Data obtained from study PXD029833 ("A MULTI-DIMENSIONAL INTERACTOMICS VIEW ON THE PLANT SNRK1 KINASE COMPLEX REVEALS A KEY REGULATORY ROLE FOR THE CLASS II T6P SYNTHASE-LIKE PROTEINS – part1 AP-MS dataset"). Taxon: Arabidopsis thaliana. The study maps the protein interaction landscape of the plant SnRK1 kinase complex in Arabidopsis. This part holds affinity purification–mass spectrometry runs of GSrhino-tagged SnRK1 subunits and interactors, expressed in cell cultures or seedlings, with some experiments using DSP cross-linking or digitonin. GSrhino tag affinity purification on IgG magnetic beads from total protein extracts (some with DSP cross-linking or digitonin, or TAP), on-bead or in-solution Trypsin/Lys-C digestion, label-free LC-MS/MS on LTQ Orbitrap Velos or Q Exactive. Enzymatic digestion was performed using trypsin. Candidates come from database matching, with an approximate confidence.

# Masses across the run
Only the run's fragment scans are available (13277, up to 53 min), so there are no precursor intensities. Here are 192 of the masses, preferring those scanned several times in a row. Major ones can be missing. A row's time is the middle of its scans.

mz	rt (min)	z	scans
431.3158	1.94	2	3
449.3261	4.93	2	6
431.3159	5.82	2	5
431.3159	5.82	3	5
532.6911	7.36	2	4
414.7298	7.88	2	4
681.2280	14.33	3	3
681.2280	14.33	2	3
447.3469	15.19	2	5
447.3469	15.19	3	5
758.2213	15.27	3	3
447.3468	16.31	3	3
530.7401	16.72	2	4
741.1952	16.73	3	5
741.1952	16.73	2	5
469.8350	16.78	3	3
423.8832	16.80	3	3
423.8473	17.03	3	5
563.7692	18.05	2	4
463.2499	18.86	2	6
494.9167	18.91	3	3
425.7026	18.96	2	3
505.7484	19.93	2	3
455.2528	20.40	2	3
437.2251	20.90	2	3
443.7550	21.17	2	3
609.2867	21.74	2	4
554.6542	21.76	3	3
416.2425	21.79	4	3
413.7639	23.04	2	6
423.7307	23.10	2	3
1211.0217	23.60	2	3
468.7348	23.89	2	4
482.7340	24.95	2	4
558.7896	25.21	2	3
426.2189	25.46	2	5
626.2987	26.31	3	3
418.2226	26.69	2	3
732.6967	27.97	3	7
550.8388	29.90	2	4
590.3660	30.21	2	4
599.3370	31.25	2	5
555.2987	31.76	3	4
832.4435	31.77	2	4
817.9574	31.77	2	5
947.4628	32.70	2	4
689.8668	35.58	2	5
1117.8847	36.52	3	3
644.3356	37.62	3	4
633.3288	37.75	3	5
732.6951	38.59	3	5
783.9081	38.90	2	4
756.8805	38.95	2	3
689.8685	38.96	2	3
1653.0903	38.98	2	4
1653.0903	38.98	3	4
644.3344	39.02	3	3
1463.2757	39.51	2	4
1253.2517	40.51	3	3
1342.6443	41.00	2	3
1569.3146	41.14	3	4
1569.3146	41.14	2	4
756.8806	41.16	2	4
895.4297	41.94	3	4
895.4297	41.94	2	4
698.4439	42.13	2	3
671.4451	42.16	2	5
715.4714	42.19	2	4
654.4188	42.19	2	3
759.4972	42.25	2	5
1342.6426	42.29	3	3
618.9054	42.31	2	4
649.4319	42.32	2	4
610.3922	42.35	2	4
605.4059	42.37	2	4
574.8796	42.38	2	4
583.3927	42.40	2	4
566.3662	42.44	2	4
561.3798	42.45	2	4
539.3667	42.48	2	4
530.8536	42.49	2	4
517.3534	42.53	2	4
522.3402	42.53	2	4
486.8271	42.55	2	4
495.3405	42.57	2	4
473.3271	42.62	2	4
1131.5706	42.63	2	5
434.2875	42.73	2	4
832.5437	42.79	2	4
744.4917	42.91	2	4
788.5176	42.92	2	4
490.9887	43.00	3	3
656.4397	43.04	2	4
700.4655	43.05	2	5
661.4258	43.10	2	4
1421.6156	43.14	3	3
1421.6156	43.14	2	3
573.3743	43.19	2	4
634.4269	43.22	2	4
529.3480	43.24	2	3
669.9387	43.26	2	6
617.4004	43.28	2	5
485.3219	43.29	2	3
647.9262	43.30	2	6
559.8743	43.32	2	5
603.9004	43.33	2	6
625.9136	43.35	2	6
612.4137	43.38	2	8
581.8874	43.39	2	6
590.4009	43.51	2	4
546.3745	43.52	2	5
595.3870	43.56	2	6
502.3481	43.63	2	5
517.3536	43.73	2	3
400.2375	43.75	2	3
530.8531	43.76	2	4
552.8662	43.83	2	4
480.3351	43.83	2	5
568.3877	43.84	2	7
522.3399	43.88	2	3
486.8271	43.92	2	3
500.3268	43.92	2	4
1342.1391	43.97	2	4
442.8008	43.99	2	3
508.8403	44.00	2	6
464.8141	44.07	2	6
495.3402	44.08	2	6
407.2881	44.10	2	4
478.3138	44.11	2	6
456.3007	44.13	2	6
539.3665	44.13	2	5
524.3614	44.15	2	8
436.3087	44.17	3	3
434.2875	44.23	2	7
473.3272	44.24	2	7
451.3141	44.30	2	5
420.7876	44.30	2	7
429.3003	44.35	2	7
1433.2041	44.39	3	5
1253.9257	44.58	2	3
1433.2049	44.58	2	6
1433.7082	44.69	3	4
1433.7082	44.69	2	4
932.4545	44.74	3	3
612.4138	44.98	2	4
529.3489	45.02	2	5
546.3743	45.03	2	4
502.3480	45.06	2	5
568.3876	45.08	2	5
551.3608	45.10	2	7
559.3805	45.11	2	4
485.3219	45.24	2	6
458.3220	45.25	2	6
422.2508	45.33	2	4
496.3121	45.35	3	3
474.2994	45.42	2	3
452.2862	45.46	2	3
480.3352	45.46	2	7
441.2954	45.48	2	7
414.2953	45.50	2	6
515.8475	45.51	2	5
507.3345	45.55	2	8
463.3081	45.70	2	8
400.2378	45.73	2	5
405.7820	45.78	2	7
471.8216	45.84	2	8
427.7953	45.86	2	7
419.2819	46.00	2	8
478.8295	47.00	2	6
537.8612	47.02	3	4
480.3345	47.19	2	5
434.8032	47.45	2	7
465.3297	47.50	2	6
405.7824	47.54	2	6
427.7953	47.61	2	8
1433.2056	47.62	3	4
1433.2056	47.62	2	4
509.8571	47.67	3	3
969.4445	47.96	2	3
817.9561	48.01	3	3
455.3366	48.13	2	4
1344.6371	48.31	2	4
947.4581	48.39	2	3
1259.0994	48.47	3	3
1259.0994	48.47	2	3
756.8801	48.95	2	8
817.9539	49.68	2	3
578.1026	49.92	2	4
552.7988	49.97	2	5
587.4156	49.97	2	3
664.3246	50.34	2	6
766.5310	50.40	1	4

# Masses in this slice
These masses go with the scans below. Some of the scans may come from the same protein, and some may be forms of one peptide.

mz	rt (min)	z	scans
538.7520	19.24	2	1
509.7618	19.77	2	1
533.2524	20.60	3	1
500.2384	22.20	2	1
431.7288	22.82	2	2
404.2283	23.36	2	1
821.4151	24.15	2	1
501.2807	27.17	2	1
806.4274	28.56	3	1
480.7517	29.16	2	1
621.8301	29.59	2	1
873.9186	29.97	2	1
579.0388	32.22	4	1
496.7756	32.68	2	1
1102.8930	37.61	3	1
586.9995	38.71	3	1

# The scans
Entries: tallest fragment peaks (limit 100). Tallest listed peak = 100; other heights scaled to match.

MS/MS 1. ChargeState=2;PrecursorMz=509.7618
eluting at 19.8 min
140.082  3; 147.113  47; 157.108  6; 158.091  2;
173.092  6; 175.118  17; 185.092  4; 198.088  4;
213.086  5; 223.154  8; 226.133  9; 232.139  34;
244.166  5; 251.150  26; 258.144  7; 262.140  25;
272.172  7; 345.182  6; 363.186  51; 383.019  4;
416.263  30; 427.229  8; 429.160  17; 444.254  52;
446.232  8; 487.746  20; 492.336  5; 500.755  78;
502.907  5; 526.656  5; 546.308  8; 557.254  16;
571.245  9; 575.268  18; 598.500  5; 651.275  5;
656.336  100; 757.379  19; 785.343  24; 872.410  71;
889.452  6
Candidate: RTSVPDTDK, probability 99%
Source protein: SRM102 (srm102, Q9FYB2)
Matched peaks:
mz,ion
147.113,y1
185.092,internal PD-CO
213.086,internal PD
262.140,y2
363.186,y3
416.263,a4
427.229,b4-NH3
429.160,internal PDTD
444.254,b4
500.755,parent-H2O++
557.254,y5-H2O
575.268,y5
656.336,b6
757.379,b7
872.410,b8

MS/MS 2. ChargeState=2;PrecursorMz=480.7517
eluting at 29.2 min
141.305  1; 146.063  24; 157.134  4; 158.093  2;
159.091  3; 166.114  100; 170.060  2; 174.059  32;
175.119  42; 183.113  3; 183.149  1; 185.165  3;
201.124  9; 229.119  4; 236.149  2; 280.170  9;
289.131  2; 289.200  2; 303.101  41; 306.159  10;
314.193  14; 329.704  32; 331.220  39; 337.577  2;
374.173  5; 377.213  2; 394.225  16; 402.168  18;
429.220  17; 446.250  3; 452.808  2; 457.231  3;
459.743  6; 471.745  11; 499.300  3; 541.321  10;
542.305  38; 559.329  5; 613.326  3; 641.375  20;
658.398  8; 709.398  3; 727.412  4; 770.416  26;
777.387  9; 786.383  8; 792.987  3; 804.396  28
Candidate: [+42.0106]-MEVLDRR, probability 99%
Source protein: Eukaryotic translation initiation factor NCBP (NCBP, Q9FK59)
Matched peaks:
mz,ion
146.063,a1
158.093,y1-NH3
174.059,b1
175.119,y1
201.124,internal EV-CO
229.119,internal EV
280.170,y4++
303.101,b2
314.193,y2-NH3
329.704,y5++
331.220,y2
374.173,a3
394.225,y6++
402.168,b3
429.220,y3-NH3
446.250,y3
457.231,internal EVLD
471.745,parent-H2O++
541.321,y4-H2O
542.305,y4-NH3
559.329,y4
641.375,y5-NH3
658.398,y5
770.416,y6-NH3
786.383,b6

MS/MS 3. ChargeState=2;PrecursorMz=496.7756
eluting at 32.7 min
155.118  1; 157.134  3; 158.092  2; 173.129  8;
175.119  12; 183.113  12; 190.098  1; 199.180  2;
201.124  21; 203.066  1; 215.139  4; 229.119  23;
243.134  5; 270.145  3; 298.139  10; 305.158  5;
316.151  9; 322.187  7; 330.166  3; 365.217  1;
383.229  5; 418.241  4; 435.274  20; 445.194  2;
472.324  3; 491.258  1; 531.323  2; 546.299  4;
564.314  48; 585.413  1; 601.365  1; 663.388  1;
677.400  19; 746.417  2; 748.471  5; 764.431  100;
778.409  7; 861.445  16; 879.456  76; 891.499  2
Candidate: LDSLELFR, probability 99%
Source protein: DEAD-box ATP-dependent RNA helicase 28 (RH28, Q9ZRZ8)
Matched peaks:
mz,ion
158.092,y1-NH3
175.119,y1
201.124,a2
203.066,internal DS
215.139,internal LE-CO
229.119,b2
243.134,internal LE
298.139,b3-H2O
305.158,y2-NH3
316.151,b3
322.187,y2
330.166,internal SLE
418.241,y3-NH3
435.274,y3
445.194,internal DSLE
546.299,y4-H2O
564.314,y4
677.400,y5
746.417,y6-H2O
764.431,y6
861.445,y7-H2O
879.456,y7

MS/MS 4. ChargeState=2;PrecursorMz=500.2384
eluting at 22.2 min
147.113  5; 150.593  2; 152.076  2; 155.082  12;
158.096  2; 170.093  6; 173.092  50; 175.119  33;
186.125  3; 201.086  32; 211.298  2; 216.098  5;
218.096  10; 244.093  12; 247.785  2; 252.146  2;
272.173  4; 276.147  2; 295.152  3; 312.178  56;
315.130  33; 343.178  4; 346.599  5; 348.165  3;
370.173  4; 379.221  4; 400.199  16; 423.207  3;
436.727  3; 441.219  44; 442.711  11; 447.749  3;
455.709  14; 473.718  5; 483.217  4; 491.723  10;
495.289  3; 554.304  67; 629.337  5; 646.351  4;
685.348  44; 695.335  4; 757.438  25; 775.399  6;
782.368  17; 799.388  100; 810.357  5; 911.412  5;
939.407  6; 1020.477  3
Candidate: AENMLEHR, probability 99%
Source protein: DEAD-box ATP-dependent RNA helicase 28 (RH28, Q9ZRZ8)
Matched peaks:
mz,ion
173.092,a2
175.119,y1
201.086,b2
216.098,internal EN-CO
244.093,internal EN
295.152,y2-NH3
312.178,y2
315.130,b3
343.178,y5++
400.199,y6++
423.207,y3-H2O
441.219,y3
455.709,y7-H2O++
491.723,parent-NH3++
554.304,y4
685.348,y5
782.368,y6-NH3
799.388,y6
911.412,y7-NH3

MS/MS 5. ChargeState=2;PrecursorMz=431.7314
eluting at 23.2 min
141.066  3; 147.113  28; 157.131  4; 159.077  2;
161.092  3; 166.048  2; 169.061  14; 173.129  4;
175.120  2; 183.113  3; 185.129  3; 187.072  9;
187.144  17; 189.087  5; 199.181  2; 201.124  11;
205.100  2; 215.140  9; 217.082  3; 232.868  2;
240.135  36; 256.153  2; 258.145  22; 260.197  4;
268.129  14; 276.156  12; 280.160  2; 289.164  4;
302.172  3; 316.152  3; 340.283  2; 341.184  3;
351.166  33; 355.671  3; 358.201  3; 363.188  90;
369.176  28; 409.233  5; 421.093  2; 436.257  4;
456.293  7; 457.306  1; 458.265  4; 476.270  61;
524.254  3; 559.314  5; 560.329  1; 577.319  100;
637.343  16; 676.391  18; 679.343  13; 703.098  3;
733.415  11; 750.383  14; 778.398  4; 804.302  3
Candidate: EGVTLSEK, probability 99%
Source protein: hypothetical protein (AT9943_LOCUS19557, A0A7G2FF39)
Matched peaks:
mz,ion
147.113,y1
159.077,a2
169.061,b2-H2O
173.129,internal VT-CO
183.113,internal VT-H2O
187.072,b2
187.144,internal TL-CO
189.087,internal SE-CO
201.124,internal VT
215.140,internal TL
217.082,internal SE
258.145,a3
268.129,b3-H2O
276.156,y2
280.160,y5-H2O++
289.164,y5++
302.172,internal TLS
358.201,y7-H2O++
363.188,y3
369.176,b4-H2O
458.265,y4-H2O
476.270,y4
559.314,y5-H2O
577.319,y5
676.391,y6
733.415,y7

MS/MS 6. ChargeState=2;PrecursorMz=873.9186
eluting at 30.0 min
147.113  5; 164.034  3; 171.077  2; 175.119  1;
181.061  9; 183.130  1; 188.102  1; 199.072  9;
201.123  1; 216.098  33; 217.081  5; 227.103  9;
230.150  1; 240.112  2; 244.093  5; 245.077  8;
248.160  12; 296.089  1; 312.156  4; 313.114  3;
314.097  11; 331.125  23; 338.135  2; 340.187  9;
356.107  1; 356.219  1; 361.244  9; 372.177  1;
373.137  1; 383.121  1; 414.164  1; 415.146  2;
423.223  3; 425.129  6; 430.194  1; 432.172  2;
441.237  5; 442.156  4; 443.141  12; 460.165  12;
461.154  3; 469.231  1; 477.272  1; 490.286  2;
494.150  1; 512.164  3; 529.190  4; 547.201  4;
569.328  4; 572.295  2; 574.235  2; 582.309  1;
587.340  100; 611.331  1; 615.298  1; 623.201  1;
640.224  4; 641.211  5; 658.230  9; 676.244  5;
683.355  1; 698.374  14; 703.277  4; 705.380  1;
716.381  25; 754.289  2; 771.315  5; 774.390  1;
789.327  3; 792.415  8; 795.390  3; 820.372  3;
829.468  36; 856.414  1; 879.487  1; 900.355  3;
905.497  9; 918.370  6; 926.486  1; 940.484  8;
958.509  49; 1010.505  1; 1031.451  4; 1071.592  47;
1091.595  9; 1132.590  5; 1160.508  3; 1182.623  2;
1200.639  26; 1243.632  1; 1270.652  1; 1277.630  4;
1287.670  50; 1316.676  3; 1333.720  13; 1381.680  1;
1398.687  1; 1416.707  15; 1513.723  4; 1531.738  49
Candidate: SQDESELELEPELTK, probability 99%
Source protein: hypothetical protein (AT9943_LOCUS19557, A0A7G2FF39)
Matched peaks:
mz,ion
147.113,y1
188.102,a2
199.072,b2-NH3
216.098,b2
217.081,internal ES
227.103,internal EP
230.150,y2-H2O
244.093,internal QD
245.077,internal DE
248.160,y2
313.114,b3-H2O
314.097,b3-NH3
331.125,b3
340.187,internal LEP
356.219,internal LEL
361.244,y3
372.177,internal ELE
373.137,internal QDE
432.172,a4
441.237,internal PELT
442.156,b4-H2O
443.141,b4-NH3
460.165,b4
461.154,internal DESE
469.231,internal ELEP
490.286,y4
529.190,b5-H2O
547.201,b5
569.328,y5-H2O
587.340,y5
658.230,b6-H2O
676.244,b6
698.374,y6-H2O
716.381,y6
771.315,b7-H2O
789.327,b7
829.468,y7
900.355,b8-H2O
918.370,b8
958.509,y8
1031.451,b9
1071.592,y9
1182.623,y10-H2O
1200.639,y10
1270.652,y11-NH3
1287.670,y11
1416.707,y12
1513.723,y13-H2O
1531.738,y13

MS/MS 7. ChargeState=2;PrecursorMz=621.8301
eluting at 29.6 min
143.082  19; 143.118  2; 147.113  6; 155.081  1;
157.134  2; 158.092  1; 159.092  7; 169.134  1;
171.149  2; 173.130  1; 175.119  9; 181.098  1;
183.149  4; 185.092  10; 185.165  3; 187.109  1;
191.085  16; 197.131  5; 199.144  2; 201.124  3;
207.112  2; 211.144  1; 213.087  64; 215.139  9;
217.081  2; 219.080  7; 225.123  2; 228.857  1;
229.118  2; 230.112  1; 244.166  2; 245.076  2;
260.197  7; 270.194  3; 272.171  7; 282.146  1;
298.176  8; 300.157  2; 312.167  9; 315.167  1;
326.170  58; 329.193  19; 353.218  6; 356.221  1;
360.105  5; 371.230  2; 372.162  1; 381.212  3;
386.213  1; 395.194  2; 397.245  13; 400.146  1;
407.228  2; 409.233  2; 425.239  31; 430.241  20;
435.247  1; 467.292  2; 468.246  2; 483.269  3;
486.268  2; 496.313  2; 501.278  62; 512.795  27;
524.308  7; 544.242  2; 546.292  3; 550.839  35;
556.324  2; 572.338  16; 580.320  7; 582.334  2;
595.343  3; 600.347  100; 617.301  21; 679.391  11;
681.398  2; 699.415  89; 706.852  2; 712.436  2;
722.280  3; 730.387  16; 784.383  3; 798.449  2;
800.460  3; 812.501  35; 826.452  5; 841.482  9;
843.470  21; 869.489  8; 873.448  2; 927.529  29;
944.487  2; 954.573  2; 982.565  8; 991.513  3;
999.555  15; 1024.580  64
Candidate: SMPDIVVATPGR, probability 99%
Source protein: DEAD-box ATP-dependent RNA helicase 28 (RH28, Q9ZRZ8)
Matched peaks:
mz,ion
155.081,internal PG
158.092,y1-NH3
171.149,internal VV-CO
175.119,y1
185.092,internal PD-CO
191.085,a2
199.144,internal VV
201.124,internal DI-CO
213.087,internal PD
219.080,b2
229.118,internal DI
312.167,y3-NH3
326.170,internal PDI
329.193,y3
371.230,internal VVAT
425.239,internal PDIV
430.241,y4
483.269,y5-H2O
501.278,y5
512.795,y10++
524.308,internal PDIVV
544.242,b5
582.334,y6-H2O
595.343,internal PDIVVA
600.347,y6
681.398,y7-H2O
699.415,y7
812.501,y8
927.529,y9
1024.580,y10

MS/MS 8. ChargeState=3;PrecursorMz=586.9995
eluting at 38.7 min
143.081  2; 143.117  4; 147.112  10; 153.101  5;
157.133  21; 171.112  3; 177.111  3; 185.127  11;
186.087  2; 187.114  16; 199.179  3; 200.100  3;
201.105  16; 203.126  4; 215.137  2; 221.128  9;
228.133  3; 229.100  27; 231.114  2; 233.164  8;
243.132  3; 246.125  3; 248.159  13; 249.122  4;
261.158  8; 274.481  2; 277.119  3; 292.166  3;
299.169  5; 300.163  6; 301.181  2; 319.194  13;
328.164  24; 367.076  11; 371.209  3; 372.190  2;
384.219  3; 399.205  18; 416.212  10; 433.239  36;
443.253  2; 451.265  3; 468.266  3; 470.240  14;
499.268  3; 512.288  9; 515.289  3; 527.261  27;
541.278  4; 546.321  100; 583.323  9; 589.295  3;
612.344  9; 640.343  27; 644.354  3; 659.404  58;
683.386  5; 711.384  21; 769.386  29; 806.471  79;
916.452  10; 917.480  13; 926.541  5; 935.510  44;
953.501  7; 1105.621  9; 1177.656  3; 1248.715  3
Candidate: LAPMVAAGLEFLLNATK, probability 99%
Source protein: Importin N-terminal domain-containing protein (AN1_LOCUS12188, A0A654F5A9)
Matched peaks:
mz,ion
143.081,internal AA
143.117,internal VA-CO
147.112,y1
157.133,a2
171.112,internal VA
185.127,b2
186.087,internal NA
200.100,internal AAG
201.105,internal PM-CO
215.137,internal LE-CO
228.133,internal LN
229.100,internal PM
231.114,internal MV
233.164,internal FL-CO
243.132,internal LE
248.159,y2
249.122,internal EF-CO
261.158,internal FL
277.119,internal EF
299.169,internal LNA
301.181,y3-H2O
319.194,y3
328.164,internal PMV
399.205,internal APMV
416.212,y4-NH3
433.239,y4
468.266,y8++
470.240,internal PMVAA
512.288,b5
527.261,internal PMVAAG
546.321,y5
583.323,b6
659.404,y6
683.386,a8
711.384,b8
806.471,y7
935.510,y8
953.501,b10
1105.621,y10

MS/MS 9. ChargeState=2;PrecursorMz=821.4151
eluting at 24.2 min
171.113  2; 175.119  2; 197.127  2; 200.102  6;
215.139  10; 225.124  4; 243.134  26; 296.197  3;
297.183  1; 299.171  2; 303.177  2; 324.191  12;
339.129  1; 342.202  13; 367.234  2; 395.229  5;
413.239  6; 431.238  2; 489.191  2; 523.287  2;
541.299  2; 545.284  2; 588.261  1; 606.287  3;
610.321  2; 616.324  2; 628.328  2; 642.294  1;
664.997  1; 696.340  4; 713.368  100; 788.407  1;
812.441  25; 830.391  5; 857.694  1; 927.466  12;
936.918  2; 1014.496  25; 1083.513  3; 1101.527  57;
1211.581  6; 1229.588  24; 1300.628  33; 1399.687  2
Candidate: ELVAQSSDVPANQQR, probability 99%
Source protein: Ubiquitin domain-containing protein DSK2b (DSK2B, Q9SII8)
Matched peaks:
mz,ion
171.113,internal VA
175.119,y1
197.127,internal VP
200.102,internal AQ
215.139,a2
225.124,b2-H2O
243.134,b2
299.171,internal VAQ
303.177,y2
324.191,b3-H2O
342.202,b3
395.229,b4-H2O
413.239,b4
431.238,y3
523.287,b5-H2O
541.299,b5
545.284,y4
606.287,y11-H2O++
610.321,b6-H2O
616.324,y5
628.328,b6
642.294,y12-NH3++
696.340,y6-NH3
713.368,y6
812.441,y7
830.391,b8
927.466,y8
1014.496,y9
1083.513,y10-H2O
1101.527,y10
1211.581,b12
1229.588,y11
1300.628,y12
1399.687,y13

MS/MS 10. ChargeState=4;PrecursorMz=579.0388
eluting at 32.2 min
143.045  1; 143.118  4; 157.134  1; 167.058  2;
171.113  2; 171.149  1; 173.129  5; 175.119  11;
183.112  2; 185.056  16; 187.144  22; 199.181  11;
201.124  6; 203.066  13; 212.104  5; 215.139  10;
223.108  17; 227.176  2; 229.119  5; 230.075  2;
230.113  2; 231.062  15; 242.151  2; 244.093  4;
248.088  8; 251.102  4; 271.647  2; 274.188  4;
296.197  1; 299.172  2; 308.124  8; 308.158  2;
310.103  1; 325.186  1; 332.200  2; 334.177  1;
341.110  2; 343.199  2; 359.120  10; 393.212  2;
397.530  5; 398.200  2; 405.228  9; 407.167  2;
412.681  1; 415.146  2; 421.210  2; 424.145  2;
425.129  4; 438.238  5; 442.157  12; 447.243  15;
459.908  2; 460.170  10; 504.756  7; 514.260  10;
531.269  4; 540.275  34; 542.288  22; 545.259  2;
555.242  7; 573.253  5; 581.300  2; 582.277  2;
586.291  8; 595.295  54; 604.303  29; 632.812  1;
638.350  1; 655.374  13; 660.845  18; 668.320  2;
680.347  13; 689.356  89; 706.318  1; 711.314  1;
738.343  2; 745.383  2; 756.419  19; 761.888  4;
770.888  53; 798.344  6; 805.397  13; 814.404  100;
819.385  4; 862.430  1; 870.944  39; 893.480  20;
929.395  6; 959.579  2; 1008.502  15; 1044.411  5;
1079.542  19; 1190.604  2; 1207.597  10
Candidate: DDQTLLSYGLQADHTIHMVR, probability 99%
Source protein: Ubiquitin domain-containing protein DSK2b (DSK2B, Q9SII8)
Matched peaks:
mz,ion
143.118,internal GL-CO
171.113,internal GL
173.129,internal LS-CO
175.119,y1
183.112,internal LS-H2O
187.144,internal TL-CO
199.181,internal LL-CO
201.124,internal LS
203.066,a2
212.104,internal QT-H2O
215.139,internal TL
223.108,internal SY-CO
227.176,internal LL
230.113,internal QT
231.062,b2
242.151,internal LQ
244.093,internal DQ
251.102,internal SY
271.647,y4++
274.188,y2
299.172,internal GLQ
308.124,internal SYG
325.186,internal QTL-H2O
334.177,internal YGL
341.110,b3-H2O
343.199,internal QTL
359.120,b3
405.228,y3
421.210,internal LSYG
438.238,y7-H2O++
442.157,b4-H2O
447.243,y7++
459.908,y12+++
460.170,b4
504.756,y8++
514.260,y13+++
531.269,y9-H2O++
540.275,y9++
542.288,y4
545.259,a5
555.242,b5-H2O
573.253,b5
595.295,y10-H2O++
604.303,y10++
638.350,y5-NH3
655.374,y5
660.845,y11++
668.320,b6-H2O
680.347,y12-H2O++
689.356,y12++
756.419,y6
761.888,y13-H2O++
770.888,y13++
805.397,y14-H2O++
814.404,y14++
862.430,y15-NH3++
870.944,y15++
893.480,y7
1008.502,y8
1079.542,y9
1207.597,y10

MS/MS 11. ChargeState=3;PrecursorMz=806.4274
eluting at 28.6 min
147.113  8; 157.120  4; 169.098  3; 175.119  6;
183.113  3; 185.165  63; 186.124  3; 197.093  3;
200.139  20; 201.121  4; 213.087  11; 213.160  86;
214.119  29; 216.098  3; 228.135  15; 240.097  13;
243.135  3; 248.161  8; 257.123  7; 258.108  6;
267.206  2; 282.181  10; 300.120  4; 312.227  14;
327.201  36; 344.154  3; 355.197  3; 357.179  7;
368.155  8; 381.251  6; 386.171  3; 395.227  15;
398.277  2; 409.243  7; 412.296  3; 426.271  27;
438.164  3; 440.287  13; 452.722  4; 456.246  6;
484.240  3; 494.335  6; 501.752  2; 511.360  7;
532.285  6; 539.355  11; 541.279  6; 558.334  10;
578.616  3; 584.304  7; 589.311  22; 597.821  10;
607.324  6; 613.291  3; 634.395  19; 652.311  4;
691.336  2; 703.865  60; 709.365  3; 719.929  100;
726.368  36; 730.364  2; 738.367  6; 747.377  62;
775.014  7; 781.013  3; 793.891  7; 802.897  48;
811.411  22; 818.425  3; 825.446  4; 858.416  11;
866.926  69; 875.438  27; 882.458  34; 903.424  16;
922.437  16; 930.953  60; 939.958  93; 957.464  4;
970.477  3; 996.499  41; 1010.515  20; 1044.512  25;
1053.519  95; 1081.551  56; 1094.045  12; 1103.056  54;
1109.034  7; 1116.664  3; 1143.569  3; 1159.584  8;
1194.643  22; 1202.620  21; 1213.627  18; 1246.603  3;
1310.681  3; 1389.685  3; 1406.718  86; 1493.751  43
Candidate: VLVNIEQQSPDIAQGVHGHFTK, probability 99%
Source protein: S-adenosylmethionine synthase 2 (SAM2, P17562) (or a close relative)
Matched peaks:
mz,ion
147.113,y1
185.165,a2
186.124,internal VN-CO
200.139,internal NI-CO
213.087,internal PD
213.160,b2
214.119,internal VN
216.098,internal QS
228.135,internal NI
240.097,internal EQ-H2O
243.135,internal IE
248.161,y2
257.123,internal QQ
258.108,internal EQ
300.120,internal SPD
312.227,b3
327.201,internal LVN
344.154,internal QQS
357.179,internal NIE
395.227,y3
398.277,a4
409.243,b4-NH3
426.271,b4
440.287,internal LVNI
456.246,internal VNIE
511.360,a5
532.285,y4
539.355,b5
541.279,y10++
589.311,y5
597.821,y11++
703.865,y13++
726.368,y6
738.367,y14-H2O++
747.377,y14++
802.897,y15-NH3++
811.411,y15++
866.926,y16-NH3++
875.438,y16++
882.458,y8
930.953,y17-H2O++
939.958,y17++
996.499,y18++
1010.515,y9
1044.512,y19-H2O++
1053.519,y19++
1081.551,y10
1094.045,y20-H2O++
1103.056,y20++
1194.643,y11
1389.685,y13-NH3
1406.718,y13
1493.751,y14

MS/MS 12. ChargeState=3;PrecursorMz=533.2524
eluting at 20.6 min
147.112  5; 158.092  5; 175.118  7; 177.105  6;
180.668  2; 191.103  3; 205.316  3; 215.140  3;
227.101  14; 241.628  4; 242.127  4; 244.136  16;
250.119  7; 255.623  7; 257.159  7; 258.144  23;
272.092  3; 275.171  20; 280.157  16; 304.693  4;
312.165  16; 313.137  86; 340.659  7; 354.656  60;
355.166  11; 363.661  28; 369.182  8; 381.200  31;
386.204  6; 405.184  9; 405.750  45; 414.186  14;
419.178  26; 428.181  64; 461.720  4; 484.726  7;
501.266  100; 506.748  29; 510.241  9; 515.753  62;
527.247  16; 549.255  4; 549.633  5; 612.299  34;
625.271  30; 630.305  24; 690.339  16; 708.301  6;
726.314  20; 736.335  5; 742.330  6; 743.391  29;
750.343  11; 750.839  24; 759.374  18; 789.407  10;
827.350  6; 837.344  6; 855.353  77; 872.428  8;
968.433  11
Candidate: RSHEDTEIEPEQK, probability 99%
Source protein: hypothetical protein (AT9943_LOCUS19557, A0A7G2FF39)
Matched peaks:
mz,ion
147.112,y1
191.103,b3++
227.101,internal EP
242.127,y4-H2O++
244.136,b2
255.623,b4++
257.159,y2-H2O
258.144,y2-NH3
275.171,y2
313.137,b5++
354.656,b6-H2O++
363.661,b6++
381.200,b3
386.204,y3-H2O
419.178,b7-H2O++
428.181,b7++
484.726,b8++
501.266,y4
510.241,b4
527.247,parent-H2O+++
549.255,b9++
612.299,y5-H2O
625.271,b5
630.305,y5
708.301,b6-H2O
726.314,b6
743.391,y6
837.344,b7-H2O
855.353,b7
872.428,y7
968.433,b8

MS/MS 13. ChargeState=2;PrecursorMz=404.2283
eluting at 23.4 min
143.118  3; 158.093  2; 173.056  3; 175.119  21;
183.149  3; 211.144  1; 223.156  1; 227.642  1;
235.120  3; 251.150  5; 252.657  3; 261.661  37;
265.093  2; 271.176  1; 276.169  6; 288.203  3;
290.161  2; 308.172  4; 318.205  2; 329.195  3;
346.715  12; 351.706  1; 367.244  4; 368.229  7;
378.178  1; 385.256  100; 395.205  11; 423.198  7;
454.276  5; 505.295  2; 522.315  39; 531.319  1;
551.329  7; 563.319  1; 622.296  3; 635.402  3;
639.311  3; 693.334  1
Candidate: DGLHPLR, probability 99%
Source protein: a variant or close relative of Eukaryotic translation initiation factor NCBP (NCBP, Q9FK59)
Matched peaks:
mz,ion
158.093,y1-NH3
173.056,b2
175.119,y1
183.149,internal PL-CO
211.144,internal PL
223.156,internal LH-CO
235.120,internal HP
251.150,internal LH
261.661,y4++
271.176,y2-NH3
288.203,y2
308.172,internal GLH
318.205,y5++
346.715,y6++
367.244,y3-H2O
368.229,y3-NH3
385.256,y3
395.205,a4
423.198,b4
522.315,y4
635.402,y5

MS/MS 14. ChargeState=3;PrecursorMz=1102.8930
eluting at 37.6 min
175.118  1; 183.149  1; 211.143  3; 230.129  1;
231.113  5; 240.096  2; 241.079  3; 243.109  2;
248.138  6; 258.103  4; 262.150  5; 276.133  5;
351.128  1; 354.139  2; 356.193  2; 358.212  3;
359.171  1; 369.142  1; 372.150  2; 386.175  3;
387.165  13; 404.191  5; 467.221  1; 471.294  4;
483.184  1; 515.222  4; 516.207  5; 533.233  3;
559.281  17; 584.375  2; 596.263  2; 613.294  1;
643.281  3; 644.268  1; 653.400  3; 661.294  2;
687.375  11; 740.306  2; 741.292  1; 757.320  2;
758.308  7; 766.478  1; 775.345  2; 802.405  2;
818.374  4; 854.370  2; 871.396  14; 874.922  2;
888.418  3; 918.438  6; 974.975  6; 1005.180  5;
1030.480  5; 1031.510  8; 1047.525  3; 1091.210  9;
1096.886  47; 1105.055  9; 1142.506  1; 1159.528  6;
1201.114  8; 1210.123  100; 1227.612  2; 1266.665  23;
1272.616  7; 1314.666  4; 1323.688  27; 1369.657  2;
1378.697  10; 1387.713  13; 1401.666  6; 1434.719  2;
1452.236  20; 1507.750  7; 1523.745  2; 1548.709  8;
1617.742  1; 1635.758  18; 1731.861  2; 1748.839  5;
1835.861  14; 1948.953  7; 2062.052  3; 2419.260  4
Candidate: QFQEQNLPLFLLSLSFELENNDKPAESR, probability 99%
Source protein: Importin N-terminal domain-containing protein (AN1_LOCUS12188, A0A654F5A9)
Matched peaks:
mz,ion
175.118,y1
183.149,internal LP-CO
211.143,internal LP
243.109,internal QN
248.138,a2
262.150,y2
276.133,b2
354.139,internal EQN-H2O
356.193,internal QNL
358.212,internal PLF
372.150,internal EQN
387.165,b3-NH3
404.191,b3
471.294,internal LPLF
515.222,b4-H2O
516.207,b4-NH3
533.233,b4
559.281,y5
584.375,internal PLFLL
643.281,b5-H2O
644.268,b5-NH3
661.294,b5
687.375,y6
757.320,b6-H2O
758.308,b6-NH3
802.405,y7
818.374,y14++
871.396,b7-NH3
874.922,y15++
888.418,b7
918.438,y16++
974.975,y17++
1030.480,y9
1096.886,parent-H2O+++
1105.055,y19++
1142.506,y10-NH3
1159.528,y10
1201.114,y21-H2O++
1210.123,y21++
1227.612,b10-H2O
1266.665,y22++
1272.616,y11
1323.688,y23++
1387.713,y24++
1401.666,y12
1452.236,y25++
1507.750,y26-NH3++
1548.709,y13
1617.742,y14-H2O
1635.758,y14
1748.839,y15
1835.861,y16
1948.953,y17
2062.052,y18
2419.260,y21

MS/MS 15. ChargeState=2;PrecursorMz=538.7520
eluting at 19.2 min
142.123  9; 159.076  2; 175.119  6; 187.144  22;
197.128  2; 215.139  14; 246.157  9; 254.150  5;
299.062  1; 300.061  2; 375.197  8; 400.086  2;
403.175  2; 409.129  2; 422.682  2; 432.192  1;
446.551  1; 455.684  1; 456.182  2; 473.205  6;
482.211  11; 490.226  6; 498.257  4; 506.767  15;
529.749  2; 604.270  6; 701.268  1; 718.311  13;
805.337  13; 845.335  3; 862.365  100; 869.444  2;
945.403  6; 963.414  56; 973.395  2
Candidate: ITGSNNDEAR, probability 99%
Source protein: CAX-interacting protein 4 (CXIP4, Q84Y18)
Matched peaks:
mz,ion
159.076,internal TG
175.119,y1
187.144,a2
197.128,b2-H2O
215.139,b2
246.157,y2
254.150,b3-H2O
375.197,y3
403.175,y7++
422.682,y8-H2O++
482.211,y9++
490.226,y4
529.749,parent-H2O++
604.270,y5
718.311,y6
805.337,y7
845.335,y8-NH3
862.365,y8
945.403,y9-H2O
963.414,y9

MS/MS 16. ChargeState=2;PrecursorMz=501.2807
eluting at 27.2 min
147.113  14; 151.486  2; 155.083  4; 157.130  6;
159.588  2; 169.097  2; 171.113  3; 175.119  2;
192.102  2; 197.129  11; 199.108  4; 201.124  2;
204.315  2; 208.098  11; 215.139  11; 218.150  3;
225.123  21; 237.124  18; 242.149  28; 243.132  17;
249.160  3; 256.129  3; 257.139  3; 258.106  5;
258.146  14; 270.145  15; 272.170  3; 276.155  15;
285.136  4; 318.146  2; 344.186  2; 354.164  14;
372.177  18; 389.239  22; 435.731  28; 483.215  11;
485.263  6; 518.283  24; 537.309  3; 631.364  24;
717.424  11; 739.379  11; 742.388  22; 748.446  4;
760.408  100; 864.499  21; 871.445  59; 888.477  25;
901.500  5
Candidate: LQELELEK, probability 99%
Source protein: At1g31870 (BUD13, Q9C6S8)
Matched peaks:
mz,ion
147.113,y1
215.139,internal EL-CO
225.123,b2-NH3
242.149,b2
243.132,internal EL
258.106,internal QE
258.146,y2-H2O
276.155,y2
354.164,b3-NH3
372.177,internal ELE
389.239,y3
435.731,y7-H2O++
485.263,internal ELEL
518.283,y4
631.364,y5
760.408,y6
871.445,y7-NH3

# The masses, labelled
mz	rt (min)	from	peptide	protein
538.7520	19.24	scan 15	ITGSNNDEAR	CXIP4
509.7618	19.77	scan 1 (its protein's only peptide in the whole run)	RTSVPDTDK	srm102 (rests on one peptide)
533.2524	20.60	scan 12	RSHEDTEIEPEQK	hypothetical protein (A0A7G2FF39)
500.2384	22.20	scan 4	AENMLEHR	RH28
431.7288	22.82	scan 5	EGVTLSEK	hypothetical protein (A0A7G2FF39)
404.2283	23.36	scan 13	DGLHPLR	a variant or close relative of NCBP
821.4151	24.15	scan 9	ELVAQSSDVPANQQR	DSK2B
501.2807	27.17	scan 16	LQELELEK	BUD13
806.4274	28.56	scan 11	VLVNIEQQSPDIAQGVHGHFTK	SAM2 (or a close relative)
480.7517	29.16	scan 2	[+42.0106]-MEVLDRR	NCBP
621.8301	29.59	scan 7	SMPDIVVATPGR	RH28
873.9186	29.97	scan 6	SQDESELELEPELTK	hypothetical protein (A0A7G2FF39)
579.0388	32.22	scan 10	DDQTLLSYGLQADHTIHMVR	DSK2B
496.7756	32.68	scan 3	LDSLELFR	RH28
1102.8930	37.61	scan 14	QFQEQNLPLFLLSLSFELENNDKPAESR	Importin N-terminal domain-containing protein (A0A654F5A9)
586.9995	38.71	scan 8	LAPMVAAGLEFLLNATK	Importin N-terminal domain-containing protein (A0A654F5A9)

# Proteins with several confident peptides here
- Scans 2 and 13: 2 peptides of Eukaryotic translation initiation factor NCBP (NCBP, Q9FK59) or of its close relatives.
- Scans 3, 4 and 7: 3 peptides of DEAD-box ATP-dependent RNA helicase 28 (RH28, Q9ZRZ8). These scans cover residues 287-298, 452-459 and 582-589 of its 789 residues.
- Scans 5, 6 and 12: 3 peptides of hypothetical protein (AT9943_LOCUS19557, A0A7G2FF39). These scans cover residues 8-22, 39-51 and 247-254 of its 430 residues.
- Scans 8 and 14: 2 peptides of Importin N-terminal domain-containing protein (AN1_LOCUS12188, A0A654F5A9). These scans cover residues 29-56 and 404-420 of its 872 residues.
- Scans 9 and 10: 2 peptides of Ubiquitin domain-containing protein DSK2b (DSK2B, Q9SII8). These scans cover residues 45-59 and 69-88 of its 551 residues.